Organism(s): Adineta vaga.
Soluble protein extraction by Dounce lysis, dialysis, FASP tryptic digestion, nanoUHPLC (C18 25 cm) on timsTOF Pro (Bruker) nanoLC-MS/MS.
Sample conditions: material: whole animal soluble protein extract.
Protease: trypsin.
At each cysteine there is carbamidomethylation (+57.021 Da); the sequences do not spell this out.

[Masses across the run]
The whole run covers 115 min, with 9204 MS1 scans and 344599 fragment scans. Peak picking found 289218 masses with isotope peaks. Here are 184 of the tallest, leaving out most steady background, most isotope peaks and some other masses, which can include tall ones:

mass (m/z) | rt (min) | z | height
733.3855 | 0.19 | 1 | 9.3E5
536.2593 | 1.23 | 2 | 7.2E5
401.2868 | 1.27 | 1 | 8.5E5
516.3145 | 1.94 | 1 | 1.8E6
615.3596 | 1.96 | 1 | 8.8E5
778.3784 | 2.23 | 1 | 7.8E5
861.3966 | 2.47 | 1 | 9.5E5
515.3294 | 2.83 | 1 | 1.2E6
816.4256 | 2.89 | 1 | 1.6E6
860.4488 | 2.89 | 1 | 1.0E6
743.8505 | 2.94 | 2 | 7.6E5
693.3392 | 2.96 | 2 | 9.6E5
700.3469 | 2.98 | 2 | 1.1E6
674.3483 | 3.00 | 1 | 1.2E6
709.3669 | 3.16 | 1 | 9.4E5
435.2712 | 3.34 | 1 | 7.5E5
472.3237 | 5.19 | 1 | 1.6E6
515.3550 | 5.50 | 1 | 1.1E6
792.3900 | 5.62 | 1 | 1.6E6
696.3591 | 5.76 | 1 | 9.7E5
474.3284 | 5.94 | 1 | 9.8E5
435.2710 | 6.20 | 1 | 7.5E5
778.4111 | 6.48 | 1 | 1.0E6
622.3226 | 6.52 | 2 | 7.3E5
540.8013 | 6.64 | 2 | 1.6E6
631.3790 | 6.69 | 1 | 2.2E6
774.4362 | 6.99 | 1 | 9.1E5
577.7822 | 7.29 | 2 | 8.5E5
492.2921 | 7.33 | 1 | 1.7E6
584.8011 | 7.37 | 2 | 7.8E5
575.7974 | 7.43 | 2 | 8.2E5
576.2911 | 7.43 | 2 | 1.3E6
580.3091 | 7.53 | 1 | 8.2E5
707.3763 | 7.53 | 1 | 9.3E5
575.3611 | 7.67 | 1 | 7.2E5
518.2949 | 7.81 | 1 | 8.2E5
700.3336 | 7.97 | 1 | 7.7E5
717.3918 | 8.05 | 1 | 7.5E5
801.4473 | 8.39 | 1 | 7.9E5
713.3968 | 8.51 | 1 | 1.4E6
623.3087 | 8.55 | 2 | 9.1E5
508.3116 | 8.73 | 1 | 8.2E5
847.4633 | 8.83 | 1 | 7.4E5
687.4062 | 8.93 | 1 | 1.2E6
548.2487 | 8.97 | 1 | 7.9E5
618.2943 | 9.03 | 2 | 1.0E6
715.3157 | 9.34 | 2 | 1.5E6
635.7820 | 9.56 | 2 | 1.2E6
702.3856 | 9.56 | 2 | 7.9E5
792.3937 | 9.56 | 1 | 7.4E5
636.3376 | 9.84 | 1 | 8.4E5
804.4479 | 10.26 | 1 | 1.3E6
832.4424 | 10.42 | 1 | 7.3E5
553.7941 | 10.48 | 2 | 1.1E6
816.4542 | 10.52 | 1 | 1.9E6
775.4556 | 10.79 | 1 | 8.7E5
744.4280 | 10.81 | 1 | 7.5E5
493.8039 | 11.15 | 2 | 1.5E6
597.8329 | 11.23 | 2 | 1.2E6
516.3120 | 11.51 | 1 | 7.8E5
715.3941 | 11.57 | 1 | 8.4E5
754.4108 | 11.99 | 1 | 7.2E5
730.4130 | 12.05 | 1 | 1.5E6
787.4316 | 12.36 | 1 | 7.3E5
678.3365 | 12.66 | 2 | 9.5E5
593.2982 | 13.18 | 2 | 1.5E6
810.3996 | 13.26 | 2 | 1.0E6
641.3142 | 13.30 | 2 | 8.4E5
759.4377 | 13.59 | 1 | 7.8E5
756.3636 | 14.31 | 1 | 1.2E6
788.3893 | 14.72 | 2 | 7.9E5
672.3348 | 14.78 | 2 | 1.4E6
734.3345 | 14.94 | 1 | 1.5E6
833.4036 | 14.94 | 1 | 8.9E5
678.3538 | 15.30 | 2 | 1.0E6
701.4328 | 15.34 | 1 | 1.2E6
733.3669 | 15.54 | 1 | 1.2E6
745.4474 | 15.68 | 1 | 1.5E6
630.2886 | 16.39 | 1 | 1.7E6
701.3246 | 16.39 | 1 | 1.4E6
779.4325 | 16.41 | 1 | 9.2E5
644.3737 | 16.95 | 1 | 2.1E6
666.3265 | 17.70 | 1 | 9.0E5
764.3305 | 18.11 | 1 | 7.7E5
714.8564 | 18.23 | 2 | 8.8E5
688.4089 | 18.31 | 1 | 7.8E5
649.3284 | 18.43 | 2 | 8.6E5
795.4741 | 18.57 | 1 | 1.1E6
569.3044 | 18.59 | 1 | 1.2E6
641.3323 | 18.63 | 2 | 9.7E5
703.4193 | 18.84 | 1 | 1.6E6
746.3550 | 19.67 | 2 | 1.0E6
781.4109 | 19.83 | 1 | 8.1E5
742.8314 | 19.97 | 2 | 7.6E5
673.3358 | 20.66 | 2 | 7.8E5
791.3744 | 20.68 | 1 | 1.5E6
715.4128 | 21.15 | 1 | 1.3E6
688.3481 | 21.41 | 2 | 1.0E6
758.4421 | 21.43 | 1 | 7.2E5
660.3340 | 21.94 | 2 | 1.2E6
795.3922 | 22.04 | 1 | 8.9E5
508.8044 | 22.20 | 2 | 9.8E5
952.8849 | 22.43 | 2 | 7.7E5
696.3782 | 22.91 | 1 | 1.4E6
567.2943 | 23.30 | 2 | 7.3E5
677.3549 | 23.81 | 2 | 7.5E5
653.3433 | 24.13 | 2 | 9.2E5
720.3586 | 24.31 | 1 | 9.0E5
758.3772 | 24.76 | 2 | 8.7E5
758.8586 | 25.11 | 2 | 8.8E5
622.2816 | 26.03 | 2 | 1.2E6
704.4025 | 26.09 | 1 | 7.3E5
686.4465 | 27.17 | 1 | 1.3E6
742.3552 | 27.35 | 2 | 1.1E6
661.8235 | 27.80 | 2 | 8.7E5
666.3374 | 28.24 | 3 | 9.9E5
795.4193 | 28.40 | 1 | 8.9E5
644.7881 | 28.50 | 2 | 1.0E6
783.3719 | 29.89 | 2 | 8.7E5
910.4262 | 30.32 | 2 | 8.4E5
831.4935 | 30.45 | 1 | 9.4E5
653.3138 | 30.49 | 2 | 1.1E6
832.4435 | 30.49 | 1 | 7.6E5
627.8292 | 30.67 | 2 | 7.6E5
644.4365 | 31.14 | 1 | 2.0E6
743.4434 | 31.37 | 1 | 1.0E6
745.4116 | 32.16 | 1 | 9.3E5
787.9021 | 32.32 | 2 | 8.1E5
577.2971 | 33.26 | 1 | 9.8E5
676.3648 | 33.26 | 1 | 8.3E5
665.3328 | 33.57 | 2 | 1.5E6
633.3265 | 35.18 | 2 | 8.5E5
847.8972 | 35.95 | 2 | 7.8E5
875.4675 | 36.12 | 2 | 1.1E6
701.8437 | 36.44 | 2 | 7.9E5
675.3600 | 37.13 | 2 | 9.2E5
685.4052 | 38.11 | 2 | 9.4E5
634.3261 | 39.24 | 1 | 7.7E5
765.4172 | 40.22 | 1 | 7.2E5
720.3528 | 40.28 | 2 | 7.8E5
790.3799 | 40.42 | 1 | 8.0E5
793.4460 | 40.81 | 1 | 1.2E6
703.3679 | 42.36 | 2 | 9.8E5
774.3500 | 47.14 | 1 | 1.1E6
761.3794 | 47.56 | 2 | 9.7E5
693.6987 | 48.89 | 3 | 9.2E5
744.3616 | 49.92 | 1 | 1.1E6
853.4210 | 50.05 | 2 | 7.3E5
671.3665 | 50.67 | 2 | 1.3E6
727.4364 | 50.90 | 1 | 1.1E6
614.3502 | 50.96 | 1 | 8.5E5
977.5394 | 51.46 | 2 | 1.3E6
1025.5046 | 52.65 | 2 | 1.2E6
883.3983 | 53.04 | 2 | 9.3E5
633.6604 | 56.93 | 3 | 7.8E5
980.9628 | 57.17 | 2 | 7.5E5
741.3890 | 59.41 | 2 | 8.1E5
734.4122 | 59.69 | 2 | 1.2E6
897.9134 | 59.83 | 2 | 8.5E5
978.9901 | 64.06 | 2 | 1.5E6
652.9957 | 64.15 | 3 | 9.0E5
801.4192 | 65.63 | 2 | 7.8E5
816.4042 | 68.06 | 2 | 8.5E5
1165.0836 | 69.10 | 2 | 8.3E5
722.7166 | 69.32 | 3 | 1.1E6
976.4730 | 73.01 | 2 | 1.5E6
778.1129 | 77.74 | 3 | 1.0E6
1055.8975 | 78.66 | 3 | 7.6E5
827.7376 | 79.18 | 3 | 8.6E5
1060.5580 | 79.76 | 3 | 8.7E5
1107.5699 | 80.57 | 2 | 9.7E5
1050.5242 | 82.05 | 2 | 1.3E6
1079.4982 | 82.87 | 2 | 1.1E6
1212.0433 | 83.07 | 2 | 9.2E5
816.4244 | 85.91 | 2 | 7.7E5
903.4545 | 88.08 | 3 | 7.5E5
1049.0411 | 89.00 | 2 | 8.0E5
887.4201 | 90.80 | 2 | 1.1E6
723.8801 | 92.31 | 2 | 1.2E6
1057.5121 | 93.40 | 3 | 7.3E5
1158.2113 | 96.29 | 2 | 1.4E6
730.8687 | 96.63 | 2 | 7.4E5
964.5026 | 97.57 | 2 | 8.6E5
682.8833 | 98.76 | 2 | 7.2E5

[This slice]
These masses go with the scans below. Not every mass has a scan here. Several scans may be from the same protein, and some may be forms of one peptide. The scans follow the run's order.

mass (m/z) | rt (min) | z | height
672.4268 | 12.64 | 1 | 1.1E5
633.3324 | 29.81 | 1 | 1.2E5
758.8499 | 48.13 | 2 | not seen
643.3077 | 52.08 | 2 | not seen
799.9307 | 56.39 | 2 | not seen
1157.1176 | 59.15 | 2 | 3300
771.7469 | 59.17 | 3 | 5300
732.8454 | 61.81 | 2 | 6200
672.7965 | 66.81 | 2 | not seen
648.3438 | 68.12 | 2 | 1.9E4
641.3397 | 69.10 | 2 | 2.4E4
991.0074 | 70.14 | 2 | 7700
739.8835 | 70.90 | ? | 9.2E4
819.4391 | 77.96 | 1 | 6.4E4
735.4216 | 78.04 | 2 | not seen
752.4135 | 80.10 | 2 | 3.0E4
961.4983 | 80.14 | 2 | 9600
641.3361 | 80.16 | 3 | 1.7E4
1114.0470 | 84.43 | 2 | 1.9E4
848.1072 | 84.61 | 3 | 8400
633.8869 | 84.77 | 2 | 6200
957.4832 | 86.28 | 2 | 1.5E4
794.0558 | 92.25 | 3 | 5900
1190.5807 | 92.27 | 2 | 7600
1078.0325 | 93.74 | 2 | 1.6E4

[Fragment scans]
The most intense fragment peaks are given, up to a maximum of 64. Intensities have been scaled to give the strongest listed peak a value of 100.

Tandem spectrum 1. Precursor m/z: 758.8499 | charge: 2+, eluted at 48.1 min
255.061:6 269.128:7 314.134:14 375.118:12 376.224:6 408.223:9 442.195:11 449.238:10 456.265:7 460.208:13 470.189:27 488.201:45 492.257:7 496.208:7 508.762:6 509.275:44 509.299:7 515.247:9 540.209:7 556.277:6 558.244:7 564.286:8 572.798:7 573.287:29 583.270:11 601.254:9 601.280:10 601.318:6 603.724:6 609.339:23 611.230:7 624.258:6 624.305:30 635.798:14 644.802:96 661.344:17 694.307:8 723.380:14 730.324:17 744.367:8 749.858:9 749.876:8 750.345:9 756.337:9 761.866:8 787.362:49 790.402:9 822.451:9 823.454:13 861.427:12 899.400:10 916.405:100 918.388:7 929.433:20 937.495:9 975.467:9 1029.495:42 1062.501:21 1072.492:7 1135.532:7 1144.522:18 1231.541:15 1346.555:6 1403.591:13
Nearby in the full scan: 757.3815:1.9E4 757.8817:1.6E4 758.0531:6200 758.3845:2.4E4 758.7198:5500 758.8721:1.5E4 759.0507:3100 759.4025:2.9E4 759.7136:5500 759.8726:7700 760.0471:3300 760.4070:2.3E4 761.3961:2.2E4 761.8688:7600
Interpreted peaks: [(408.223, "y3 +NFK"), (509.275, "y4 +T"), (624.305, "y5 +D"), (787.362, "y6 +Y"), (916.405, "y7 +E"), (1029.495, "y8 +I"), (515.247, "y8^2"), (1144.522, "y9 +D"), (1231.541, "y10 +S"), (1346.555, "y11 +D"), (1403.591, "y12 +G"), (488.201, "b5"), (601.280, "b6 +I"), (730.324, "b7 +E"), (470.189, "b5-H2O"), (583.270, "b6-H2O"), (573.287, "a6"), (750.345, "p-NH3^2")]
Top hit: LGDSDIEYDTNFK
Match confidence: very strong

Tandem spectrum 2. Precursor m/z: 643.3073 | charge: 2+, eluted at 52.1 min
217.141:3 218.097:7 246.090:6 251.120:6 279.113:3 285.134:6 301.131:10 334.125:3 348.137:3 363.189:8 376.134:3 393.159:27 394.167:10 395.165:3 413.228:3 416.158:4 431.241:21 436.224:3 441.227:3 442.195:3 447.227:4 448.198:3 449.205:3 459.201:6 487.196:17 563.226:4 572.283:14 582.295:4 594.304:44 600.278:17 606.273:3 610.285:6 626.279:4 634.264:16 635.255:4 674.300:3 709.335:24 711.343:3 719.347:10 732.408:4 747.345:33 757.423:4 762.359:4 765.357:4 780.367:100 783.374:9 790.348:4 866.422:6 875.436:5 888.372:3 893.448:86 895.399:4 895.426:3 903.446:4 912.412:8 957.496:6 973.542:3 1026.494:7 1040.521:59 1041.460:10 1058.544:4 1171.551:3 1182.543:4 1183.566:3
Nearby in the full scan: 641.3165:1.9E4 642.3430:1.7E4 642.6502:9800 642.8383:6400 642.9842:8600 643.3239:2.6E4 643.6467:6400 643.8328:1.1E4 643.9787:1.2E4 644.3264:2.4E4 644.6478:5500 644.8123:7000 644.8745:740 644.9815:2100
Interpreted peaks: [(431.241, "y3 +HFK"), (594.304, "y4 +Y"), (709.335, "y5 +D"), (780.367, "y6 +A"), (893.448, "y7 +L"), (447.227, "y7^2"), (1040.521, "y8 +F"), (1171.551, "y9 +M"), (246.090, "b2 +NM"), (393.159, "b3 +F"), (413.228, "y3-H2O"), (762.359, "y6-H2O"), (875.436, "y7-H2O"), (376.134, "b3-NH3"), (674.300, "b6-H2O"), (218.097, "a2"), (285.134, "internal HF"), (301.131, "internal YH"), (416.158, "internal DYH"), (448.198, "internal YHF"), (487.196, "internal ADYH"), (563.226, "internal DYHF")]
Top hit: NMFLADYHFK
Match confidence: very strong

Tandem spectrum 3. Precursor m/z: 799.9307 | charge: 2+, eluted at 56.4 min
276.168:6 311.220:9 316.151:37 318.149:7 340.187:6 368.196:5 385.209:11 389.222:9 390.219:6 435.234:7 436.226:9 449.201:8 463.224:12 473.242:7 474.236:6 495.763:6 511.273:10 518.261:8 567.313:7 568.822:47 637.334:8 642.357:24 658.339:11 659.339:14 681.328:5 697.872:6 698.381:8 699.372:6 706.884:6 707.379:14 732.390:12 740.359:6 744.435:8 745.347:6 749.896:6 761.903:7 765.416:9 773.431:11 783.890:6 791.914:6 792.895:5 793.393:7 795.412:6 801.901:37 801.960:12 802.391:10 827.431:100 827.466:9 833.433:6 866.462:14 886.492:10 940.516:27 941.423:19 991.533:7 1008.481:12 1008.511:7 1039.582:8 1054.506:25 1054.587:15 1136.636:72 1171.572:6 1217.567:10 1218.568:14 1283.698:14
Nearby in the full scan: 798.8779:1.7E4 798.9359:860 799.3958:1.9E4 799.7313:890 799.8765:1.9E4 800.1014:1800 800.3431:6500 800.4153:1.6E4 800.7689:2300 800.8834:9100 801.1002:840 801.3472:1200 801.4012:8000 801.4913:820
Interpreted peaks: [(567.313, "y4"), (827.431, "y6 +PY"), (940.516, "y7 +I"), (1039.582, "y8 +V"), (1136.636, "y9 +P"), (568.822, "y9^2"), (1283.698, "y10 +F"), (642.357, "y10^2"), (706.884, "y11^2 +E"), (316.151, "b3 +SVE"), (463.224, "b4 +F"), (659.339, "b6 +PV"), (697.872, "y11-H2O^2"), (389.222, "internal PYK"), (473.242, "internal VEFP"), (518.261, "internal PYKD[+14.0157]"), (681.328, "internal PYKD[+14.0157]Y")]
Top hit: SVEFPVIPYKD[+14.0157]YK
Match confidence: moderate
Lower-ranked matches: SVEFPVIPYK[+14.0157]DYK - very weak
The fragments leave the site open.

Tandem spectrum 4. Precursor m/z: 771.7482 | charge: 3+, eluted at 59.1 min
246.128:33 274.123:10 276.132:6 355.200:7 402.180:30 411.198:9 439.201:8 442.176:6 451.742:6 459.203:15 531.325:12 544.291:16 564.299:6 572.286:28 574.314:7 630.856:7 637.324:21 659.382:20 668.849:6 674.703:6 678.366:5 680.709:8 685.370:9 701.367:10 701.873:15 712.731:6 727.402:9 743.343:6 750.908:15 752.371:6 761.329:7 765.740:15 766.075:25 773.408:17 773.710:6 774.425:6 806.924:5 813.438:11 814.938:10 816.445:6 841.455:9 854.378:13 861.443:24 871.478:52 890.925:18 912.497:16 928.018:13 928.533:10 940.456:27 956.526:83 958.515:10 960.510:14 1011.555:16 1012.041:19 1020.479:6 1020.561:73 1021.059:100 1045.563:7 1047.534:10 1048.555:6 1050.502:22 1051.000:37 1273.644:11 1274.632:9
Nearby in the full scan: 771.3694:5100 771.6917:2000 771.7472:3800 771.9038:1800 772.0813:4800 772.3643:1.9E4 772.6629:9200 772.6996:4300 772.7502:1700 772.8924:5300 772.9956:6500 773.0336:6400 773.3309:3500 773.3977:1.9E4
Interpreted peaks: [(531.325, "y5"), (659.382, "y6 +Q"), (861.443, "y8 +SD"), (960.510, "y9 +V"), (1047.534, "y10 +S"), (1273.644, "y12 +PE"), (637.324, "y12^2"), (701.367, "y13^2 +K"), (750.908, "y14^2 +V"), (814.938, "y15^2 +Q"), (871.478, "y16^2 +L"), (928.018, "y17^2 +I"), (956.526, "y18^2 +G"), (1020.561, "y19^2 +Q"), (680.709, "y19^3"), (274.123, "b2 +CI"), (402.180, "b3 +Q"), (459.203, "b4 +G"), (572.286, "b5 +I"), (685.370, "b6 +L"), (813.438, "b7 +Q"), (912.497, "b8 +V"), (1011.555, "y19-H2O^2"), (1012.041, "y19-NH3^2"), (442.176, "b4-NH3"), (668.849, "b12-NH3^2"), (246.128, "a2"), (544.291, "a5"), (765.740, "p-H2O^3"), (766.075, "p-NH3^3"), (355.200, "internal KPE"), (701.873, "y13^2 M+1"), (1021.059, "y19^2 M+1")]
Top hit: CIQGILQVKPESVSDQGSLVR
Match confidence: very strong

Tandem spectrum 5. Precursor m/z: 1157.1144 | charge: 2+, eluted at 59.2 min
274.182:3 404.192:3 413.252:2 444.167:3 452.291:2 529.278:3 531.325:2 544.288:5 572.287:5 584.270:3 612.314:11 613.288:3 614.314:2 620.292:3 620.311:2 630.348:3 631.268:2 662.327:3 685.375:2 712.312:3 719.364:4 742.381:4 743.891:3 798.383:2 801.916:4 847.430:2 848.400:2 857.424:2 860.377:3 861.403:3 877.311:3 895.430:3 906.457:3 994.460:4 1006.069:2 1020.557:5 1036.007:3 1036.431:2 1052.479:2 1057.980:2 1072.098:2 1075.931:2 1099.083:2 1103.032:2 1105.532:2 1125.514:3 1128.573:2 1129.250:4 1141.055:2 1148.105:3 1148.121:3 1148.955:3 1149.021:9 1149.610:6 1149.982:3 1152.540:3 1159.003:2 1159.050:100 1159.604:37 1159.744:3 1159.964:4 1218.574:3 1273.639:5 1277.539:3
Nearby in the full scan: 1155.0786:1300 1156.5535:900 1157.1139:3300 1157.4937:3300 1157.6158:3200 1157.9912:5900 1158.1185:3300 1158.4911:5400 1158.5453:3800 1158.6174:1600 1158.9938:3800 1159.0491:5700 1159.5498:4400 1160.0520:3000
The same neutral mass as scan 4, at another charge and at about the same time. Shared peaks include that scan's b5, b6, y5, y12 and y19^2.
Interpreted peaks: [(531.325, "y5"), (1273.639, "y12"), (1020.557, "y19^2"), (572.287, "b5"), (685.375, "b6 +L"), (544.288, "a5"), (1148.105, "p-H2O^2")]
Top hit: CIQGILQVKPESVSDQGSLVR
Match confidence: strong

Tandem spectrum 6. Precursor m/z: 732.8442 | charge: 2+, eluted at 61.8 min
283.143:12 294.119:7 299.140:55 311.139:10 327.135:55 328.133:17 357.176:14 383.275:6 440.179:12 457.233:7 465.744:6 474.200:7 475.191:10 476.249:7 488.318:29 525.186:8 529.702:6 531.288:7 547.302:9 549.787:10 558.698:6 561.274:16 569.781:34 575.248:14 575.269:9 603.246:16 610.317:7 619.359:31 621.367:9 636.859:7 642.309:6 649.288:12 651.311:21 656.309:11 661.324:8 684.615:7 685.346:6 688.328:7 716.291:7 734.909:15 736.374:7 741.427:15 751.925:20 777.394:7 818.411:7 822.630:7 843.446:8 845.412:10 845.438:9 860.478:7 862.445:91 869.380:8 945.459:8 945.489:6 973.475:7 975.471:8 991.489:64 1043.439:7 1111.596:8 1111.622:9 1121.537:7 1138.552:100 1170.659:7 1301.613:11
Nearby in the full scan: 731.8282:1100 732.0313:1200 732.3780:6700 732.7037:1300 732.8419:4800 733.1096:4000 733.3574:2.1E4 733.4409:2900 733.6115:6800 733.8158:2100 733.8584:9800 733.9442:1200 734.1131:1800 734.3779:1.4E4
Interpreted peaks: [(488.318, "y4"), (619.359, "y5 +M"), (862.445, "y7 +QD"), (991.489, "y8 +E"), (1138.552, "y9 +F"), (569.781, "y9^2"), (1301.613, "y10 +Y"), (651.311, "y10^2"), (327.135, "b2 +YY"), (474.200, "b3 +F"), (603.246, "b4 +E"), (845.412, "y7-NH3"), (973.475, "y8-H2O"), (1121.537, "y9-NH3"), (561.274, "y9-NH3^2"), (642.309, "y10-H2O^2"), (299.140, "a2"), (575.248, "a4"), (283.143, "internal YF-CO"), (311.139, "internal YF"), (440.179, "internal YFE")]
Top hit: YYFEQDMTVIR
Match confidence: very strong

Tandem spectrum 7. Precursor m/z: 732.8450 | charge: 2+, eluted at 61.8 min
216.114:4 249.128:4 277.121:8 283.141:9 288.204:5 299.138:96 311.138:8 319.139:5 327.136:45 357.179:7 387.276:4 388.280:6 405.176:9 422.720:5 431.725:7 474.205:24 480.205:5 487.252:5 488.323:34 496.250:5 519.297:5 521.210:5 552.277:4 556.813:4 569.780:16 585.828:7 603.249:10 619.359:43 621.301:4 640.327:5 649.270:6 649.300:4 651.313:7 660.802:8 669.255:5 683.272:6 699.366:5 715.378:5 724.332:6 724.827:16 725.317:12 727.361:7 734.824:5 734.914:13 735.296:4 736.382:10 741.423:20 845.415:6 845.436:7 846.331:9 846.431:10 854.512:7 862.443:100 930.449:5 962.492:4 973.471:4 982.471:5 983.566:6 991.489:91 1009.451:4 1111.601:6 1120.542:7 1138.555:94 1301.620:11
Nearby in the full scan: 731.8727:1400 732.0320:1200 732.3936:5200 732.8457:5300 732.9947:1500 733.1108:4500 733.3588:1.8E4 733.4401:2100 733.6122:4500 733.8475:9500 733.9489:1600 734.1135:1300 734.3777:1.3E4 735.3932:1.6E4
Same precursor as scan 6 and at about the same time. Recurring here: that scan's y4, y5, y7, y8, y9, y9^2, y10 and y10^2.
Interpreted peaks: [(288.204, "y2 +IR"), (387.276, "y3 +V"), (488.323, "y4 +T"), (619.359, "y5 +M"), (862.443, "y7 +QD"), (431.725, "y7^2"), (991.489, "y8 +E"), (496.250, "y8^2"), (1138.555, "y9 +F"), (569.780, "y9^2"), (1301.620, "y10 +Y"), (651.313, "y10^2"), (327.136, "b2 +YY"), (474.205, "b3 +F"), (603.249, "b4 +E"), (846.331, "b6 +QD"), (845.415, "y7-NH3"), (422.720, "y7-H2O^2"), (973.471, "y8-H2O"), (1120.542, "y9-H2O"), (299.138, "a2"), (724.332, "p-NH3^2"), (277.121, "internal FE"), (311.138, "internal YF"), (405.176, "internal FEQ")]
Top hit: YYFEQDMTVIR
Match confidence: very strong

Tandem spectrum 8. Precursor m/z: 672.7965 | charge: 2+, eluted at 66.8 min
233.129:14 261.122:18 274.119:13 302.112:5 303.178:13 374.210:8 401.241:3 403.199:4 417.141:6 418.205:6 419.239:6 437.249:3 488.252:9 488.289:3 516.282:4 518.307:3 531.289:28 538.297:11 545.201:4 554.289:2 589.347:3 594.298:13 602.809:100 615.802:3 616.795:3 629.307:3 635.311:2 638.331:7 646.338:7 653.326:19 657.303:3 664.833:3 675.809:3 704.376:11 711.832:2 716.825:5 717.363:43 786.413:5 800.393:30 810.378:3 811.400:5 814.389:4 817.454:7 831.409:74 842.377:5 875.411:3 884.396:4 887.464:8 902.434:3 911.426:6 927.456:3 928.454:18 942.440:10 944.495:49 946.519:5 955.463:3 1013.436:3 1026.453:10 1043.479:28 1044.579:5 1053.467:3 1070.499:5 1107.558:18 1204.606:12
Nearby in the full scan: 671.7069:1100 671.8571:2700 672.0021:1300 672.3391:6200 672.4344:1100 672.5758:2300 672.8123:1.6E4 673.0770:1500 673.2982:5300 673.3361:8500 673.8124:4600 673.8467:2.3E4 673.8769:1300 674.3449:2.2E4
Interpreted peaks: [(437.249, "y3 +YVR"), (538.297, "y4 +T"), (653.326, "y5 +D"), (800.393, "y6 +F"), (928.454, "y7 +Q"), (1043.479, "y8 +D"), (302.112, "b2 +DW"), (417.141, "b3 +D"), (545.201, "b4 +Q"), (635.311, "y5-H2O"), (911.426, "y7-NH3"), (1026.453, "y8-NH3"), (274.119, "a2")]
Top hit: DWDQFDTYVR
Match confidence: very strong
Another precursor seems to contribute: STIVQIDAVPFR, charge 2, m/z 673.38; its peaks: b4 401.241, y3 419.239, y4 518.307, y5 589.347, y6 704.376, y7 817.454, y9 1044.579

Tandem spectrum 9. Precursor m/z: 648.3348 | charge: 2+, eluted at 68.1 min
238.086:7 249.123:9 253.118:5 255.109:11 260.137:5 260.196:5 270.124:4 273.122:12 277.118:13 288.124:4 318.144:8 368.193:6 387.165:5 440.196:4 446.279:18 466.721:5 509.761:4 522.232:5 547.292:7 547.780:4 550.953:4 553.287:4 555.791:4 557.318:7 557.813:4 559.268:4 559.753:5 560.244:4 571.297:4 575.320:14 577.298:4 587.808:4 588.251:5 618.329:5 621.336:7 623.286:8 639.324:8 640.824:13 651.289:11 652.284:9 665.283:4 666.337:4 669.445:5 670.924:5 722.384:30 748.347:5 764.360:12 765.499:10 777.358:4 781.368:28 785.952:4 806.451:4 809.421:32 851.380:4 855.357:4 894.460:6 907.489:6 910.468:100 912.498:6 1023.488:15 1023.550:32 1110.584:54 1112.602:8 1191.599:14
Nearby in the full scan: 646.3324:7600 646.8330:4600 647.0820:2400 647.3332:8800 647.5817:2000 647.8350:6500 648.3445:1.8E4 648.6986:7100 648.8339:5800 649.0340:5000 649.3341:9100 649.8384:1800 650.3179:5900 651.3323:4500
Interpreted peaks: [(260.196, "y2 +LK"), (446.279, "y3 +W"), (575.320, "y4 +E"), (722.384, "y5 +F"), (809.421, "y6 +S"), (910.468, "y7 +T"), (1023.550, "y8 +I"), (1110.584, "y9 +S"), (555.791, "y9^2"), (273.122, "b3 +NAS"), (557.318, "y4-H2O"), (547.292, "y9-NH3^2"), (255.109, "b3-H2O"), (368.193, "b4-H2O"), (639.324, "p-H2O^2"), (249.123, "internal FE-CO"), (277.118, "internal FE")]
Top hit: NASITSFEWLK
Match confidence: very strong

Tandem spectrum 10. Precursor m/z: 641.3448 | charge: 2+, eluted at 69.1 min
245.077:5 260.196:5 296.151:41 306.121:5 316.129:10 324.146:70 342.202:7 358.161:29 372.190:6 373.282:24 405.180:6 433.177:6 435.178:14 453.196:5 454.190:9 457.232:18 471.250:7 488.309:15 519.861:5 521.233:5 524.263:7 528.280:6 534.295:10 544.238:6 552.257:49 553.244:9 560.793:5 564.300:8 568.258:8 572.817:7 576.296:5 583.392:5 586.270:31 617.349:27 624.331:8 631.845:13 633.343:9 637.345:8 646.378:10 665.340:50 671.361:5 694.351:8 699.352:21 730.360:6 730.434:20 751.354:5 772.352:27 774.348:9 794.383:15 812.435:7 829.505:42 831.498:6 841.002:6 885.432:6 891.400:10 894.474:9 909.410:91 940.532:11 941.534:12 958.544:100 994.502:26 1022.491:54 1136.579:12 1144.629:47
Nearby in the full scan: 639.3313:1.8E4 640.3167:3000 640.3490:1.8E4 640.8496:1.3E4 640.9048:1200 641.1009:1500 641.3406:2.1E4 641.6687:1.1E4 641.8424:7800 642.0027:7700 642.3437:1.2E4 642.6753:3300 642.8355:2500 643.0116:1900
Interpreted peaks: [(260.196, "y2 +IK"), (373.282, "y3 +L"), (488.309, "y4 +D"), (617.349, "y5 +E"), (730.434, "y6 +I"), (829.505, "y7 +V"), (958.544, "y8 +E"), (1144.629, "y9 +W"), (572.817, "y9^2"), (324.146, "b2 +HW"), (552.257, "b4 +EV"), (665.340, "b5 +I"), (794.383, "b6 +E"), (909.410, "b7 +D"), (1022.491, "b8 +L"), (940.532, "y8-H2O"), (564.300, "y9-NH3^2"), (435.178, "b3-H2O"), (891.400, "b7-H2O"), (296.151, "a2"), (524.263, "a4"), (637.345, "a5"), (994.502, "a8"), (245.077, "internal ED"), (316.129, "internal WE"), (342.202, "internal EVI"), (358.161, "internal IED"), (457.232, "internal VIED"), (528.280, "internal WEVI"), (941.534, "y8-H2O M+1")]
Top hit: HWEVIEDLIK
Match confidence: very strong

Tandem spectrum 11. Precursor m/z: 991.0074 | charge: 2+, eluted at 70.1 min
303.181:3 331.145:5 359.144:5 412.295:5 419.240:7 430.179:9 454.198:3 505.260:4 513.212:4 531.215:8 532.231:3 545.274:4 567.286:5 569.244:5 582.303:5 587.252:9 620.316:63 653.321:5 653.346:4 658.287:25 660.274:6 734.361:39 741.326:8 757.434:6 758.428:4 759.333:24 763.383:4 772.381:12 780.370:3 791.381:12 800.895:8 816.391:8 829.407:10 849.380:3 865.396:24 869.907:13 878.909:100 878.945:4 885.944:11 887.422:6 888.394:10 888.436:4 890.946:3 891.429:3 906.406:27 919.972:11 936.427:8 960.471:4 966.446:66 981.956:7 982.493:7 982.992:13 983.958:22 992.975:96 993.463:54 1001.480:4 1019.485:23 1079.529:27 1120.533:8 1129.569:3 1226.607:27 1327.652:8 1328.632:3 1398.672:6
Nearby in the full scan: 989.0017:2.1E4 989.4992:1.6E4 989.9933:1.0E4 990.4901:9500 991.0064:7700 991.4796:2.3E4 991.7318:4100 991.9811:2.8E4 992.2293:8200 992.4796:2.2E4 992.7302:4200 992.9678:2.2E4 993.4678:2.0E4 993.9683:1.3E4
Interpreted peaks: [(303.181, "y3 +AGR"), (620.316, "y6 +PGY"), (734.361, "y7 +N"), (865.396, "y8 +M"), (966.446, "y9 +T"), (1079.529, "y10 +I"), (1226.607, "y11 +F"), (829.407, "y15^2"), (567.286, "b5-H2O"), (982.493, "p-NH3^2"), (331.145, "internal CAV"), (430.179, "internal PTCA"), (982.992, "p-NH3^2 M+1")]
Top hit: LIPTCAVFITMNPGYAGR
Match confidence: strong

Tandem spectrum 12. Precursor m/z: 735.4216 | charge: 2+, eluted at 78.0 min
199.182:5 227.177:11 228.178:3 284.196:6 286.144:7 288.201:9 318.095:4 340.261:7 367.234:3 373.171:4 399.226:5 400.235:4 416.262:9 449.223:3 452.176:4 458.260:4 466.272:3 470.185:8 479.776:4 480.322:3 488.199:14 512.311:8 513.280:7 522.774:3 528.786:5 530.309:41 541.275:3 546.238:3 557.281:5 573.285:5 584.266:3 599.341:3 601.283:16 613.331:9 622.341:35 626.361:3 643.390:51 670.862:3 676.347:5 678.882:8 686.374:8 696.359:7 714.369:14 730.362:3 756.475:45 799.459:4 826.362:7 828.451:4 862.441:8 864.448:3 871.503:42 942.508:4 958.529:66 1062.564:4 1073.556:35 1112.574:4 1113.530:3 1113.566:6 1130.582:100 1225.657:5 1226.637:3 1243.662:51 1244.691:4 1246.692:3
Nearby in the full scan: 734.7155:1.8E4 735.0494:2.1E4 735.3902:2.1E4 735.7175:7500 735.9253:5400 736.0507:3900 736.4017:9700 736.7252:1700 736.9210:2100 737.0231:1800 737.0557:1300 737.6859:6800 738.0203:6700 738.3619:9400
Interpreted peaks: [(288.201, "y2 +IR"), (416.262, "y3 +Q"), (530.309, "y4 +N"), (643.390, "y5 +L"), (756.475, "y6 +L"), (871.503, "y7 +D"), (958.529, "y8 +S"), (479.776, "y8^2"), (1073.556, "y9 +D"), (1130.582, "y10 +G"), (1243.662, "y11 +L"), (622.341, "y11^2"), (678.882, "y12^2 +L"), (227.177, "b2 +LL"), (340.261, "b3 +L"), (512.311, "b5 +GD"), (599.341, "b6 +S"), (714.369, "b7 +D"), (513.280, "y4-NH3"), (626.361, "y5-NH3"), (1112.574, "y10-H2O"), (1113.566, "y10-NH3"), (557.281, "y10-NH3^2"), (1225.657, "y11-H2O"), (1226.637, "y11-NH3"), (613.331, "y11-H2O^2"), (696.359, "b7-H2O"), (199.182, "a2"), (686.374, "a7"), (284.196, "internal LLG"), (318.095, "internal DSD"), (373.171, "internal LGDS"), (399.226, "internal LLGD")]
Top hit: LLLGDSDLLNQIR
Match confidence: very strong

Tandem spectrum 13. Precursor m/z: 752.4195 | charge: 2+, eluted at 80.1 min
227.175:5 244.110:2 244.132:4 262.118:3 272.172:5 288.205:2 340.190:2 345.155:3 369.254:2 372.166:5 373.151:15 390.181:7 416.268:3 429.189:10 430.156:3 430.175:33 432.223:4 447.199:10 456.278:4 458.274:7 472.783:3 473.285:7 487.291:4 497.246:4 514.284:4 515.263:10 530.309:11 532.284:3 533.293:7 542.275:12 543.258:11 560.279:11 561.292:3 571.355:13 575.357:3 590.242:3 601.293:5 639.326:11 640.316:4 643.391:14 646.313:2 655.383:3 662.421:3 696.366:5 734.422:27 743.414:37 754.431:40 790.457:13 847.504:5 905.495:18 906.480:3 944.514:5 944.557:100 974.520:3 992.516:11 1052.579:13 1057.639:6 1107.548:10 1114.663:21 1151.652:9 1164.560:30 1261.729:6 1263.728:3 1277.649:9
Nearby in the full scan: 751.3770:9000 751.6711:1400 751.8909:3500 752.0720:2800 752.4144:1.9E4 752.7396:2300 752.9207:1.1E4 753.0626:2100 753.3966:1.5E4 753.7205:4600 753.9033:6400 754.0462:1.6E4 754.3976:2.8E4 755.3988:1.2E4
Interpreted peaks: [(288.205, "y2 +IR"), (416.268, "y3 +Q"), (530.309, "y4 +N"), (643.391, "y5 +L"), (790.457, "y6 +F"), (905.495, "y7 +D"), (992.516, "y8 +S"), (1107.548, "y9 +D"), (1164.560, "y10 +G"), (1277.649, "y11 +L"), (639.326, "y11^2"), (227.175, "b2 +LL"), (974.520, "b9"), (696.366, "b7-H2O"), (743.414, "p-H2O^2")]
Top hit: LLLGDSDFLNQIR
Match confidence: strong

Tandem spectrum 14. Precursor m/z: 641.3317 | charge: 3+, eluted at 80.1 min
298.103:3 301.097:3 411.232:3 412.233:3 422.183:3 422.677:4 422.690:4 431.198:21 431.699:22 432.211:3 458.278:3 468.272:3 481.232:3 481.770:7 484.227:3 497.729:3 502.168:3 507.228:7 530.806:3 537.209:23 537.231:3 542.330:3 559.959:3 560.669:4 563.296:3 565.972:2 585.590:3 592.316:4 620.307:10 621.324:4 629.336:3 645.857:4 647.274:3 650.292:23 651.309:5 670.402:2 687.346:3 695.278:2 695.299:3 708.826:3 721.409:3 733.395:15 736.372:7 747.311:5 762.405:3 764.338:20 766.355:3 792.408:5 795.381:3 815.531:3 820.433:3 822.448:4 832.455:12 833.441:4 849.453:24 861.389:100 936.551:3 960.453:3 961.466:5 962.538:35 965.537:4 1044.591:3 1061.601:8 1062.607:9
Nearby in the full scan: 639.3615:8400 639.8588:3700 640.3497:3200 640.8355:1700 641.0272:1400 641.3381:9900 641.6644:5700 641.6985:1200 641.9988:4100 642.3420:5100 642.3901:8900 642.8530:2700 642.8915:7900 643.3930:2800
Interpreted peaks: [(422.183, "y3 +SCR"), (537.209, "y4 +D"), (650.292, "y5 +I"), (764.338, "y6 +N"), (861.389, "y7 +P"), (431.198, "y7^2"), (960.453, "y8 +V"), (736.372, "b6"), (849.453, "b7 +L"), (962.538, "b8 +L"), (481.770, "b8^2"), (1061.601, "b9 +V"), (747.311, "y6-NH3"), (422.690, "y7-NH3^2"), (1044.591, "b9-NH3"), (507.228, "internal PFFD"), (620.307, "internal PFFDL"), (733.395, "internal PFFDLL"), (431.699, "y7^2 M+1"), (1062.607, "b9 M+1")]
Top hit: TKPFFDLLVPNIDSCR
Match confidence: very strong

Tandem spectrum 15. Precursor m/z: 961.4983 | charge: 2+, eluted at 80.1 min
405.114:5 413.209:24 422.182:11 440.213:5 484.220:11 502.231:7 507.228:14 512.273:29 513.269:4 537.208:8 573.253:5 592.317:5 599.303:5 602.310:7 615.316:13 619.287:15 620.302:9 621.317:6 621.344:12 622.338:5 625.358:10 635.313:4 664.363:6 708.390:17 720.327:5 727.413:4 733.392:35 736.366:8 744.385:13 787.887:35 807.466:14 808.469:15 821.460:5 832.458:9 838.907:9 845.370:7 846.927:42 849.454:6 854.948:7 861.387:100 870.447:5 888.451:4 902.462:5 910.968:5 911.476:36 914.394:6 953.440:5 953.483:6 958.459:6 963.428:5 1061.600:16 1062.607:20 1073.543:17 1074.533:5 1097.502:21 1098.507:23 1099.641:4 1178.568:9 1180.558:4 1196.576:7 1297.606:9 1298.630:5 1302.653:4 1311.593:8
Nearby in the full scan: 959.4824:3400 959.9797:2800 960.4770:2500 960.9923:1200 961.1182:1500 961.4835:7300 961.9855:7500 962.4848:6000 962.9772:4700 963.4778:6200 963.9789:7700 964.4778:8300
Same neutral mass as scan 14, in a different charge state and at about the same time. Shared peaks include that scan's b6, b7, b9, y3, y4 and y7.
Interpreted peaks: [(422.182, "y3 +SCR"), (537.208, "y4 +D"), (861.387, "y7 +PNI"), (1073.543, "y9 +LV"), (846.927, "y14^2"), (910.968, "y15^2 +K"), (621.344, "b5"), (736.366, "b6 +D"), (849.454, "b7 +L"), (1061.600, "b9 +LV"), (902.462, "y15-NH3^2"), (821.460, "a7"), (440.213, "internal PNID"), (733.392, "internal PFFDLL"), (1062.607, "b9 M+1")]
Top hit: TKPFFDLLVPNIDSCR
Match confidence: very strong

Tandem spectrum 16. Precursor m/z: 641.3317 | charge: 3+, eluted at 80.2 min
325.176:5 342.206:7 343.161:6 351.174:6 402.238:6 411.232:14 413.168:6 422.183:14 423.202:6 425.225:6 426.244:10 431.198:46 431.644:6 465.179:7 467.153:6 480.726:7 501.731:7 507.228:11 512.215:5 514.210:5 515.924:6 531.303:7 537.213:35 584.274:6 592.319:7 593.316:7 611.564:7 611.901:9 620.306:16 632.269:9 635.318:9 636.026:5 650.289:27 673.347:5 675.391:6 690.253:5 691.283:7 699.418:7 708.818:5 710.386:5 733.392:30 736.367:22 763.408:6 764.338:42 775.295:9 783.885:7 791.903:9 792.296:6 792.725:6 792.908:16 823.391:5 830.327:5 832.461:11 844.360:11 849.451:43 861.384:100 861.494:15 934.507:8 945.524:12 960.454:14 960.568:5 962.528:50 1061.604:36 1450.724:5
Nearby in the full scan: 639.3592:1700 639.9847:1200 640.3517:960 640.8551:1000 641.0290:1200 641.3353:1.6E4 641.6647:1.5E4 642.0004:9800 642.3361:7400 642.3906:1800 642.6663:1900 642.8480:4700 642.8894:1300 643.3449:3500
Same precursor as scan 14 and at about the same time. Shared peaks include scan 14's b9, y3, y4, y5, y6, y7, y7^2 and y8.
Interpreted peaks: [(422.183, "y3 +SCR"), (537.213, "y4 +D"), (650.289, "y5 +I"), (764.338, "y6 +N"), (861.384, "y7 +P"), (431.198, "y7^2"), (960.454, "y8 +V"), (480.726, "y8^2"), (736.367, "b6"), (849.451, "b7 +L"), (425.225, "b7^2"), (962.528, "b8 +L"), (1061.604, "b9 +V"), (531.303, "b9^2"), (632.269, "y5-H2O"), (844.360, "y7-NH3"), (945.524, "b8-NH3"), (635.318, "p-H2O^3"), (343.161, "internal NID"), (620.306, "internal PFFDL"), (733.392, "internal PFFDLL")]
Top hit: TKPFFDLLVPNIDSCR
Match confidence: very strong

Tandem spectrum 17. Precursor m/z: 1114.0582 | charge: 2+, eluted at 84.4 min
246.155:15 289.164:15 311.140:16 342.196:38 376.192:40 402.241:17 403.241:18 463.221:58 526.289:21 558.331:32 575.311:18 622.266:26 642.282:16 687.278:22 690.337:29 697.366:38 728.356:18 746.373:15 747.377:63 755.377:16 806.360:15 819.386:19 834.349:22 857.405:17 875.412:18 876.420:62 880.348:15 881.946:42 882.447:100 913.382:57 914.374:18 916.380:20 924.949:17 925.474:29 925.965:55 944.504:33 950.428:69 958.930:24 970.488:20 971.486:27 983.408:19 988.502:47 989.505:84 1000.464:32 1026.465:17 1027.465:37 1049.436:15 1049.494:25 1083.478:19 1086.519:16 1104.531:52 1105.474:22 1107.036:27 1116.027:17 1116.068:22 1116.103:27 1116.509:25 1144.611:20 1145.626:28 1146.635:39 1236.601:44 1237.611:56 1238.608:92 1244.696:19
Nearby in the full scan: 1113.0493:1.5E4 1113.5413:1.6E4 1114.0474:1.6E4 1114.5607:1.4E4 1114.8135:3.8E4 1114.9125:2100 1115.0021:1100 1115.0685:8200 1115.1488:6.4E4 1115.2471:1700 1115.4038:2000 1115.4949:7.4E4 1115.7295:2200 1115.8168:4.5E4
Interpreted peaks: [(289.164, "y2 +NR"), (622.266, "y5 +DMS"), (913.382, "y7 +YQ"), (1026.465, "y8 +L"), (1238.608, "y10 +P[+15.9949]V"), (882.447, "y15^2"), (925.965, "y16^2 +S"), (376.192, "b3 +FVE"), (463.221, "b4 +S"), (746.373, "b7 +PSV"), (875.412, "b8 +E"), (988.502, "b9 +L"), (728.356, "b7-H2O"), (857.405, "b8-H2O"), (970.488, "b9-H2O"), (1104.531, "p-H2O^2"), (526.289, "internal PSVEL"), (747.377, "b7 M+1"), (876.420, "b8 M+1"), (971.486, "b9-H2O M+1"), (989.505, "b9 M+1"), (1027.465, "y8 M+1")]
Top hit: FVESPSVELP[+15.9949]VLYQDMSNR with an M+1 precursor
Match confidence: very weak

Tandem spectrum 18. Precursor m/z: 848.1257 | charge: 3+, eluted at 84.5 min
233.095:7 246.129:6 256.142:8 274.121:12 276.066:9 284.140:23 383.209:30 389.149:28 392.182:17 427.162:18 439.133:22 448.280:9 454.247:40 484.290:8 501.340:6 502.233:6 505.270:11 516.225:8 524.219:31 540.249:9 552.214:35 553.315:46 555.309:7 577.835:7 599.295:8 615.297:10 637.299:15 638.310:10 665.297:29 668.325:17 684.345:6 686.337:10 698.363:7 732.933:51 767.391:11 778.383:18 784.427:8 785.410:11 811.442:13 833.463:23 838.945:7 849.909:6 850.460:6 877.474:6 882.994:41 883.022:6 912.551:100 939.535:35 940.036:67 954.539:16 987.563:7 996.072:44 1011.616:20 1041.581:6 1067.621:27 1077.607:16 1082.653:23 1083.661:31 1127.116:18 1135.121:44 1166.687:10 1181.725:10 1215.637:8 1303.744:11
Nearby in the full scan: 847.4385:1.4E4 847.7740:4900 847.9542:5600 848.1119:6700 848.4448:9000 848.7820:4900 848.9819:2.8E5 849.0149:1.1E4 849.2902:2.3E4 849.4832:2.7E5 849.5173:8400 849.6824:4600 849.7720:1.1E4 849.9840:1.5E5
Interpreted peaks: [(484.290, "y4"), (784.427, "y7 +NSV"), (954.539, "y9 +AV"), (1067.621, "y10 +L"), (1166.687, "y11 +V"), (1303.744, "y12 +H"), (833.463, "y15^2 +NTF"), (882.994, "y16^2 +V"), (939.535, "y17^2 +I"), (996.072, "y18^2 +L"), (1077.607, "y19^2 +Y"), (1135.121, "y20^2 +D"), (274.121, "b2 +LC"), (389.149, "b3 +D"), (552.214, "b4 +Y"), (665.297, "b5 +L"), (778.383, "b6 +I"), (987.563, "y18-NH3^2"), (246.129, "a2"), (524.219, "a4"), (637.299, "a5"), (392.182, "internal DYL"), (505.270, "internal DYLI"), (940.036, "y17^2 M+1")]
Top hit: LCDYLIVNTFHVLAVNSVHSLK
Match confidence: very strong

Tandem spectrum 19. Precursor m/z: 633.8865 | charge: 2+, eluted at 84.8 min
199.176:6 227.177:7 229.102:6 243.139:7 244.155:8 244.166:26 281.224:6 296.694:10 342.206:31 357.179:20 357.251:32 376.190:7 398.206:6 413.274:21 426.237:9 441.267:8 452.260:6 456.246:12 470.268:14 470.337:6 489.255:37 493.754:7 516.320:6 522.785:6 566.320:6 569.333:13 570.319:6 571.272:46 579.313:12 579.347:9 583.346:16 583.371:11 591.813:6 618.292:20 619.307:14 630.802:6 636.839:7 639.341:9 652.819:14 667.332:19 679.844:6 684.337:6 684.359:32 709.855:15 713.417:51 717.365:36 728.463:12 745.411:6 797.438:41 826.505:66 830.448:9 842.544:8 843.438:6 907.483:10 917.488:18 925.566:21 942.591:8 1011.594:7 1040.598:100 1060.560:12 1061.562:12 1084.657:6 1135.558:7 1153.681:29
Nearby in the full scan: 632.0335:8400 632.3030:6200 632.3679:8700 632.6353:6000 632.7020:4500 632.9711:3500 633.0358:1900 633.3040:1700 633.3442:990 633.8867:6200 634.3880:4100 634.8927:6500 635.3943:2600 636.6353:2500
Interpreted peaks: [(244.166, "y2 +PK"), (357.251, "y3 +L"), (470.337, "y4 +I"), (713.417, "y6 +NE"), (826.505, "y7 +I"), (925.566, "y8 +V"), (1040.598, "y9 +D"), (1153.681, "y10 +L"), (227.177, "b2 +IL"), (342.206, "b3 +D"), (441.267, "b4 +V"), (797.438, "b7 +INE"), (413.274, "a4"), (357.179, "internal INE"), (456.246, "internal VINE")]
Top hit: ILDVINEILPK
Match confidence: very strong

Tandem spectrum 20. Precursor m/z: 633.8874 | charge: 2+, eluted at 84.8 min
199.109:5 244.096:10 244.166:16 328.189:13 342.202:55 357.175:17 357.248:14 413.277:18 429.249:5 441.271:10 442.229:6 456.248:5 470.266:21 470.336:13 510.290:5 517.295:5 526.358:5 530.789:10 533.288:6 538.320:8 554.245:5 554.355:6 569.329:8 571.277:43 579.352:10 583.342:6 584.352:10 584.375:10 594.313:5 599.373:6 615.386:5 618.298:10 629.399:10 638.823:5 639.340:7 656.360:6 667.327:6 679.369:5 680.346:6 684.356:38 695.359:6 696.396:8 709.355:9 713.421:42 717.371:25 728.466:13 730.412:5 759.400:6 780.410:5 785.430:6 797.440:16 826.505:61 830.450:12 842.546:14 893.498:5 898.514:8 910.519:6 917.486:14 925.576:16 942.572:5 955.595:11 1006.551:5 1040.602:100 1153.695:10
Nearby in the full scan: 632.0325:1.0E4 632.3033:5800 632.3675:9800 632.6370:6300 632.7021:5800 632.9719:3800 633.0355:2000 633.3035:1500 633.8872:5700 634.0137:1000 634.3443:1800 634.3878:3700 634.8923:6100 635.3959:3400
Same precursor as scan 19 and at about the same time. The peaks in common include scan 19's y2, y3, y4, y6, y7, y8, y9 and y10.
Interpreted peaks: [(244.166, "y2 +PK"), (357.248, "y3 +L"), (470.336, "y4 +I"), (599.373, "y5 +E"), (713.421, "y6 +N"), (826.505, "y7 +I"), (925.576, "y8 +V"), (1040.602, "y9 +D"), (1153.695, "y10 +L"), (342.202, "b3 +ILD"), (441.271, "b4 +V"), (554.355, "b5 +I"), (797.440, "b7 +NE"), (910.519, "b8 +I"), (696.396, "y6-NH3"), (780.410, "b7-NH3"), (893.498, "b8-NH3"), (413.277, "a4"), (526.358, "a5"), (328.189, "internal LDV"), (357.175, "internal INE"), (442.229, "internal DVIN"), (456.248, "internal VINE")]
Top hit: ILDVINEILPK
Match confidence: very strong

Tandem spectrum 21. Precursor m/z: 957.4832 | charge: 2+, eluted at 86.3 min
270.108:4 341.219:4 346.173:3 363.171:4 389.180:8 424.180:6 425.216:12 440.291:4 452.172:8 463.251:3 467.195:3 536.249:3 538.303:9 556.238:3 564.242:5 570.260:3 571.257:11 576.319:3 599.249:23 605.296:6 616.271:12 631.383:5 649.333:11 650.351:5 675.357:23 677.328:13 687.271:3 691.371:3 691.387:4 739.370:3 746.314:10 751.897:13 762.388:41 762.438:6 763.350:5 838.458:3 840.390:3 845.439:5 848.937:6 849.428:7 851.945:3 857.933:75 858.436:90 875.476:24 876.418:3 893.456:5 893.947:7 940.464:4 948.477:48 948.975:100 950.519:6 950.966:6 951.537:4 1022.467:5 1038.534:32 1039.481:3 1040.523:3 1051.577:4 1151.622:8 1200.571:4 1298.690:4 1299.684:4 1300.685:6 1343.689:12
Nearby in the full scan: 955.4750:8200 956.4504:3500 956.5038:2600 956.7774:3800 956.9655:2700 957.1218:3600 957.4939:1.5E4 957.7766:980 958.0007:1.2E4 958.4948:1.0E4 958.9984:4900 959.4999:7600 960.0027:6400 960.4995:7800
Interpreted peaks: [(425.216, "y3 +YSR"), (538.303, "y4 +L"), (675.357, "y5 +H"), (762.388, "y6 +S"), (875.476, "y7 +L"), (1038.534, "y8 +Y"), (1151.622, "y9 +L"), (576.319, "y9^2"), (1298.690, "y10 +F"), (751.897, "y12^2 +GF"), (857.933, "y14^2 +PD"), (893.456, "y15^2 +A"), (616.271, "b6"), (763.350, "b7 +F"), (876.418, "b8 +L"), (1039.481, "b9 +Y"), (858.436, "y7-NH3"), (848.937, "y14-H2O^2"), (849.428, "y14-NH3^2"), (452.172, "b5-NH3"), (599.249, "b6-NH3"), (746.314, "b7-NH3"), (1022.467, "b9-NH3"), (948.477, "p-H2O^2"), (948.975, "p-NH3^2"), (270.108, "internal PDG"), (467.195, "internal DGFF"), (564.242, "internal PDGFF"), (677.328, "internal PDGFFL"), (1299.684, "y10 M+1"), (1300.685, "y10 M+2")]
Top hit: QAPDGFFLYLSHLYSR
Match confidence: very strong

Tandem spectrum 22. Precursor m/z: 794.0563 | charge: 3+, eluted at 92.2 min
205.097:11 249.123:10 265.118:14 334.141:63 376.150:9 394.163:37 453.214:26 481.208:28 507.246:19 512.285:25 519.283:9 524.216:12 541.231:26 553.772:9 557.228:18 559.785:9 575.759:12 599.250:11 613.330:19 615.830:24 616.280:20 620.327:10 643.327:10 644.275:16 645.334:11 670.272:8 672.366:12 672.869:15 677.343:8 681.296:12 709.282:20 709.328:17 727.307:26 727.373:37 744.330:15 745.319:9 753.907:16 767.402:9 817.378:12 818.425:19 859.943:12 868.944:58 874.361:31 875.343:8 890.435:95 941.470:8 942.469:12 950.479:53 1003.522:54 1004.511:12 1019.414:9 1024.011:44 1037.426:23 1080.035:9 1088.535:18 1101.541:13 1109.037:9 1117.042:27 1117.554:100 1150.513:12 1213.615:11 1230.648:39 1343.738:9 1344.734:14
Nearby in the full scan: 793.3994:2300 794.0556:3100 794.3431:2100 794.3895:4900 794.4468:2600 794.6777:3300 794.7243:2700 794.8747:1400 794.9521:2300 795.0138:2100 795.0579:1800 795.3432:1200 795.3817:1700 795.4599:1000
Interpreted peaks: [(512.285, "y4"), (613.330, "y5 +T"), (727.373, "y6 +N"), (890.435, "y7 +Y"), (1003.522, "y8 +L"), (1117.554, "y9 +N"), (1230.648, "y10 +L"), (615.830, "y10^2"), (1343.738, "y11 +L"), (672.366, "y11^2"), (753.907, "y12^2 +Y"), (818.425, "y13^2 +E"), (868.944, "y14^2 +T"), (950.479, "y15^2 +Y"), (1024.011, "y16^2 +F"), (1088.535, "y17^2 +E"), (1117.042, "y18^2 +G"), (205.097, "b2 +FG"), (334.141, "b3 +E"), (481.208, "b4 +F"), (644.275, "b5 +Y"), (745.319, "b6 +T"), (874.361, "b7 +E"), (1037.426, "b8 +Y"), (1150.513, "b9 +L"), (1213.615, "y10-NH3"), (859.943, "y14-H2O^2"), (941.470, "y15-H2O^2"), (1080.035, "y17-NH3^2"), (727.307, "b6-H2O"), (1019.414, "b8-H2O"), (453.214, "a4"), (616.280, "a5"), (265.118, "internal YT"), (376.150, "internal YTE-H2O"), (394.163, "internal YTE"), (507.246, "internal TEYL"), (519.283, "internal EYLL"), (541.231, "internal EFYT"), (557.228, "internal YTEY"), (672.869, "y11^2 M+1"), (1344.734, "y11 M+1")]
Top hit: FGEFYTEYLLNLYNTHIDK
Match confidence: very strong

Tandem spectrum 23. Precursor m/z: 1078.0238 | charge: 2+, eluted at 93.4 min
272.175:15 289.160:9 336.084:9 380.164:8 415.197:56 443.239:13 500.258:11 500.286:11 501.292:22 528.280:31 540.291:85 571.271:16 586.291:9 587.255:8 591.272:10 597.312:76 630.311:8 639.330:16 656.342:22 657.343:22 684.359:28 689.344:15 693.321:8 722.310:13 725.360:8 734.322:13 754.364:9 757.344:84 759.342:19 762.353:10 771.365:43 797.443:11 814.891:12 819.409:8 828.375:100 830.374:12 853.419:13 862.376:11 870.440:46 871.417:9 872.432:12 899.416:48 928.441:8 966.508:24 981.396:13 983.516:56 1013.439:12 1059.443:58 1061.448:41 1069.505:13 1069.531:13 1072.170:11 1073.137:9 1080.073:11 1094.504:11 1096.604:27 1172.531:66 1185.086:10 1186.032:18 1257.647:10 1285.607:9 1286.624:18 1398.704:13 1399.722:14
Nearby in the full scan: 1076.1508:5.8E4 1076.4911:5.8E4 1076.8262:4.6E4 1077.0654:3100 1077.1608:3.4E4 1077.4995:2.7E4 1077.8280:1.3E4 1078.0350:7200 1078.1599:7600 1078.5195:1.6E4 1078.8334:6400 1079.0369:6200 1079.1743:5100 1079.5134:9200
Interpreted peaks: [(289.160, "y3 +GGR"), (443.239, "y5 +PG"), (540.291, "y6 +P"), (597.312, "y7 +G"), (757.344, "y8 +C"), (828.375, "y9 +A"), (899.416, "y10 +A"), (1059.443, "y11 +C"), (1172.531, "y12 +L"), (1285.607, "y13 +I"), (415.197, "b3 +WVE"), (528.280, "b4 +I"), (656.342, "b5 +Q"), (771.365, "b6 +D"), (870.440, "b7 +V"), (983.516, "b8 +I"), (1096.604, "b9 +L"), (1398.704, "b12 +CAA"), (853.419, "b7-NH3"), (966.508, "b8-NH3"), (500.286, "a4"), (1069.505, "p-NH3^2")]
Top hit: WVEIQDVILCAACGPPGGGR
Match confidence: very strong

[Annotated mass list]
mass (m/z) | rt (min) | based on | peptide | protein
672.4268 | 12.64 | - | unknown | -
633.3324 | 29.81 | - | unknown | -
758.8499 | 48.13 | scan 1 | LGDSDIEYDTNFK | a variant or close relative of AAA+ ATPase domain-containing protein (A0A814K4U0)
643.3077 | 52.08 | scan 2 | NMFLADYHFK | a variant or close relative of AAA+ ATPase domain-containing protein (A0A814K4U0)
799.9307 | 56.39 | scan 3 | SVEFPVIPYKD[+14.0157]YK (site uncertain) | a variant or close relative of AAA+ ATPase domain-containing protein (A0A814K4U0)
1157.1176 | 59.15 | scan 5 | CIQGILQVKPESVSDQGSLVR | a variant or close relative of AAA+ ATPase domain-containing protein (A0A814K4U0)
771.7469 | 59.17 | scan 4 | CIQGILQVKPESVSDQGSLVR | a variant or close relative of AAA+ ATPase domain-containing protein (A0A814K4U0)
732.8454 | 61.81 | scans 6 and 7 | YYFEQDMTVIR | a variant or close relative of AAA+ ATPase domain-containing protein (A0A814K4U0)
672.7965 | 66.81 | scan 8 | DWDQFDTYVR | a variant or close relative of AAA+ ATPase domain-containing protein (A0A814K4U0)
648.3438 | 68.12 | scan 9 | NASITSFEWLK | a variant or close relative of AAA+ ATPase domain-containing protein (A0A814K4U0)
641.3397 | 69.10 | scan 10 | HWEVIEDLIK | a variant or close relative of AAA+ ATPase domain-containing protein (A0A814K4U0)
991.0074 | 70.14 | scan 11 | LIPTCAVFITMNPGYAGR | a variant or close relative of AAA+ ATPase domain-containing protein (A0A814K4U0)
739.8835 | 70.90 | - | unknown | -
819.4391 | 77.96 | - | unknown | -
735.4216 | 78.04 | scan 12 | LLLGDSDLLNQIR | a variant or close relative of AAA+ ATPase domain-containing protein (A0A814K4U0)
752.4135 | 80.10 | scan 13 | LLLGDSDFLNQIR | a variant or close relative of AAA+ ATPase domain-containing protein (A0A814K4U0)
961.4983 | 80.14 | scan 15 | TKPFFDLLVPNIDSCR | a variant or close relative of AAA+ ATPase domain-containing protein (A0A814K4U0)
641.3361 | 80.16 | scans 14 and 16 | TKPFFDLLVPNIDSCR | a variant or close relative of AAA+ ATPase domain-containing protein (A0A814K4U0)
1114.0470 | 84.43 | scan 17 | FVESPSVELP[+15.9949]VLYQDMSNR with an M+1 precursor (only a guess) | a variant or close relative of AAA+ ATPase domain-containing protein (A0A814K4U0), if the peptide is right
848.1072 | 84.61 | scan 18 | LCDYLIVNTFHVLAVNSVHSLK | a variant or close relative of AAA+ ATPase domain-containing protein (A0A814K4U0)
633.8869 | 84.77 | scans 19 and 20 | ILDVINEILPK | a variant or close relative of AAA+ ATPase domain-containing protein (A0A814K4U0)
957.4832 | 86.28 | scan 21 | QAPDGFFLYLSHLYSR | a variant or close relative of AAA+ ATPase domain-containing protein (A0A814K4U0)
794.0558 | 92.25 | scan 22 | FGEFYTEYLLNLYNTHIDK | a variant or close relative of AAA+ ATPase domain-containing protein (A0A814K4U0)
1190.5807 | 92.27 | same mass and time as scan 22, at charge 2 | FGEFYTEYLLNLYNTHIDK | a variant or close relative of AAA+ ATPase domain-containing protein (A0A814K4U0)
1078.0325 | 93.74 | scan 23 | WVEIQDVILCAACGPPGGGR | a variant or close relative of AAA+ ATPase domain-containing protein (A0A814K4U0)

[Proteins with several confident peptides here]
- Scans 1, 2, 3, 4, 5, 6, 7, 8, 9, 10, 11, 12, 13, 14, 15, 16, 18, 19, 20, 21, 22 and 23: 17 peptides of AAA+ ATPase domain-containing protein (EDS130_LOCUS13316, A0A814K4U0, Adineta ricciae) or of its close relatives. Scan 17 may belong here too.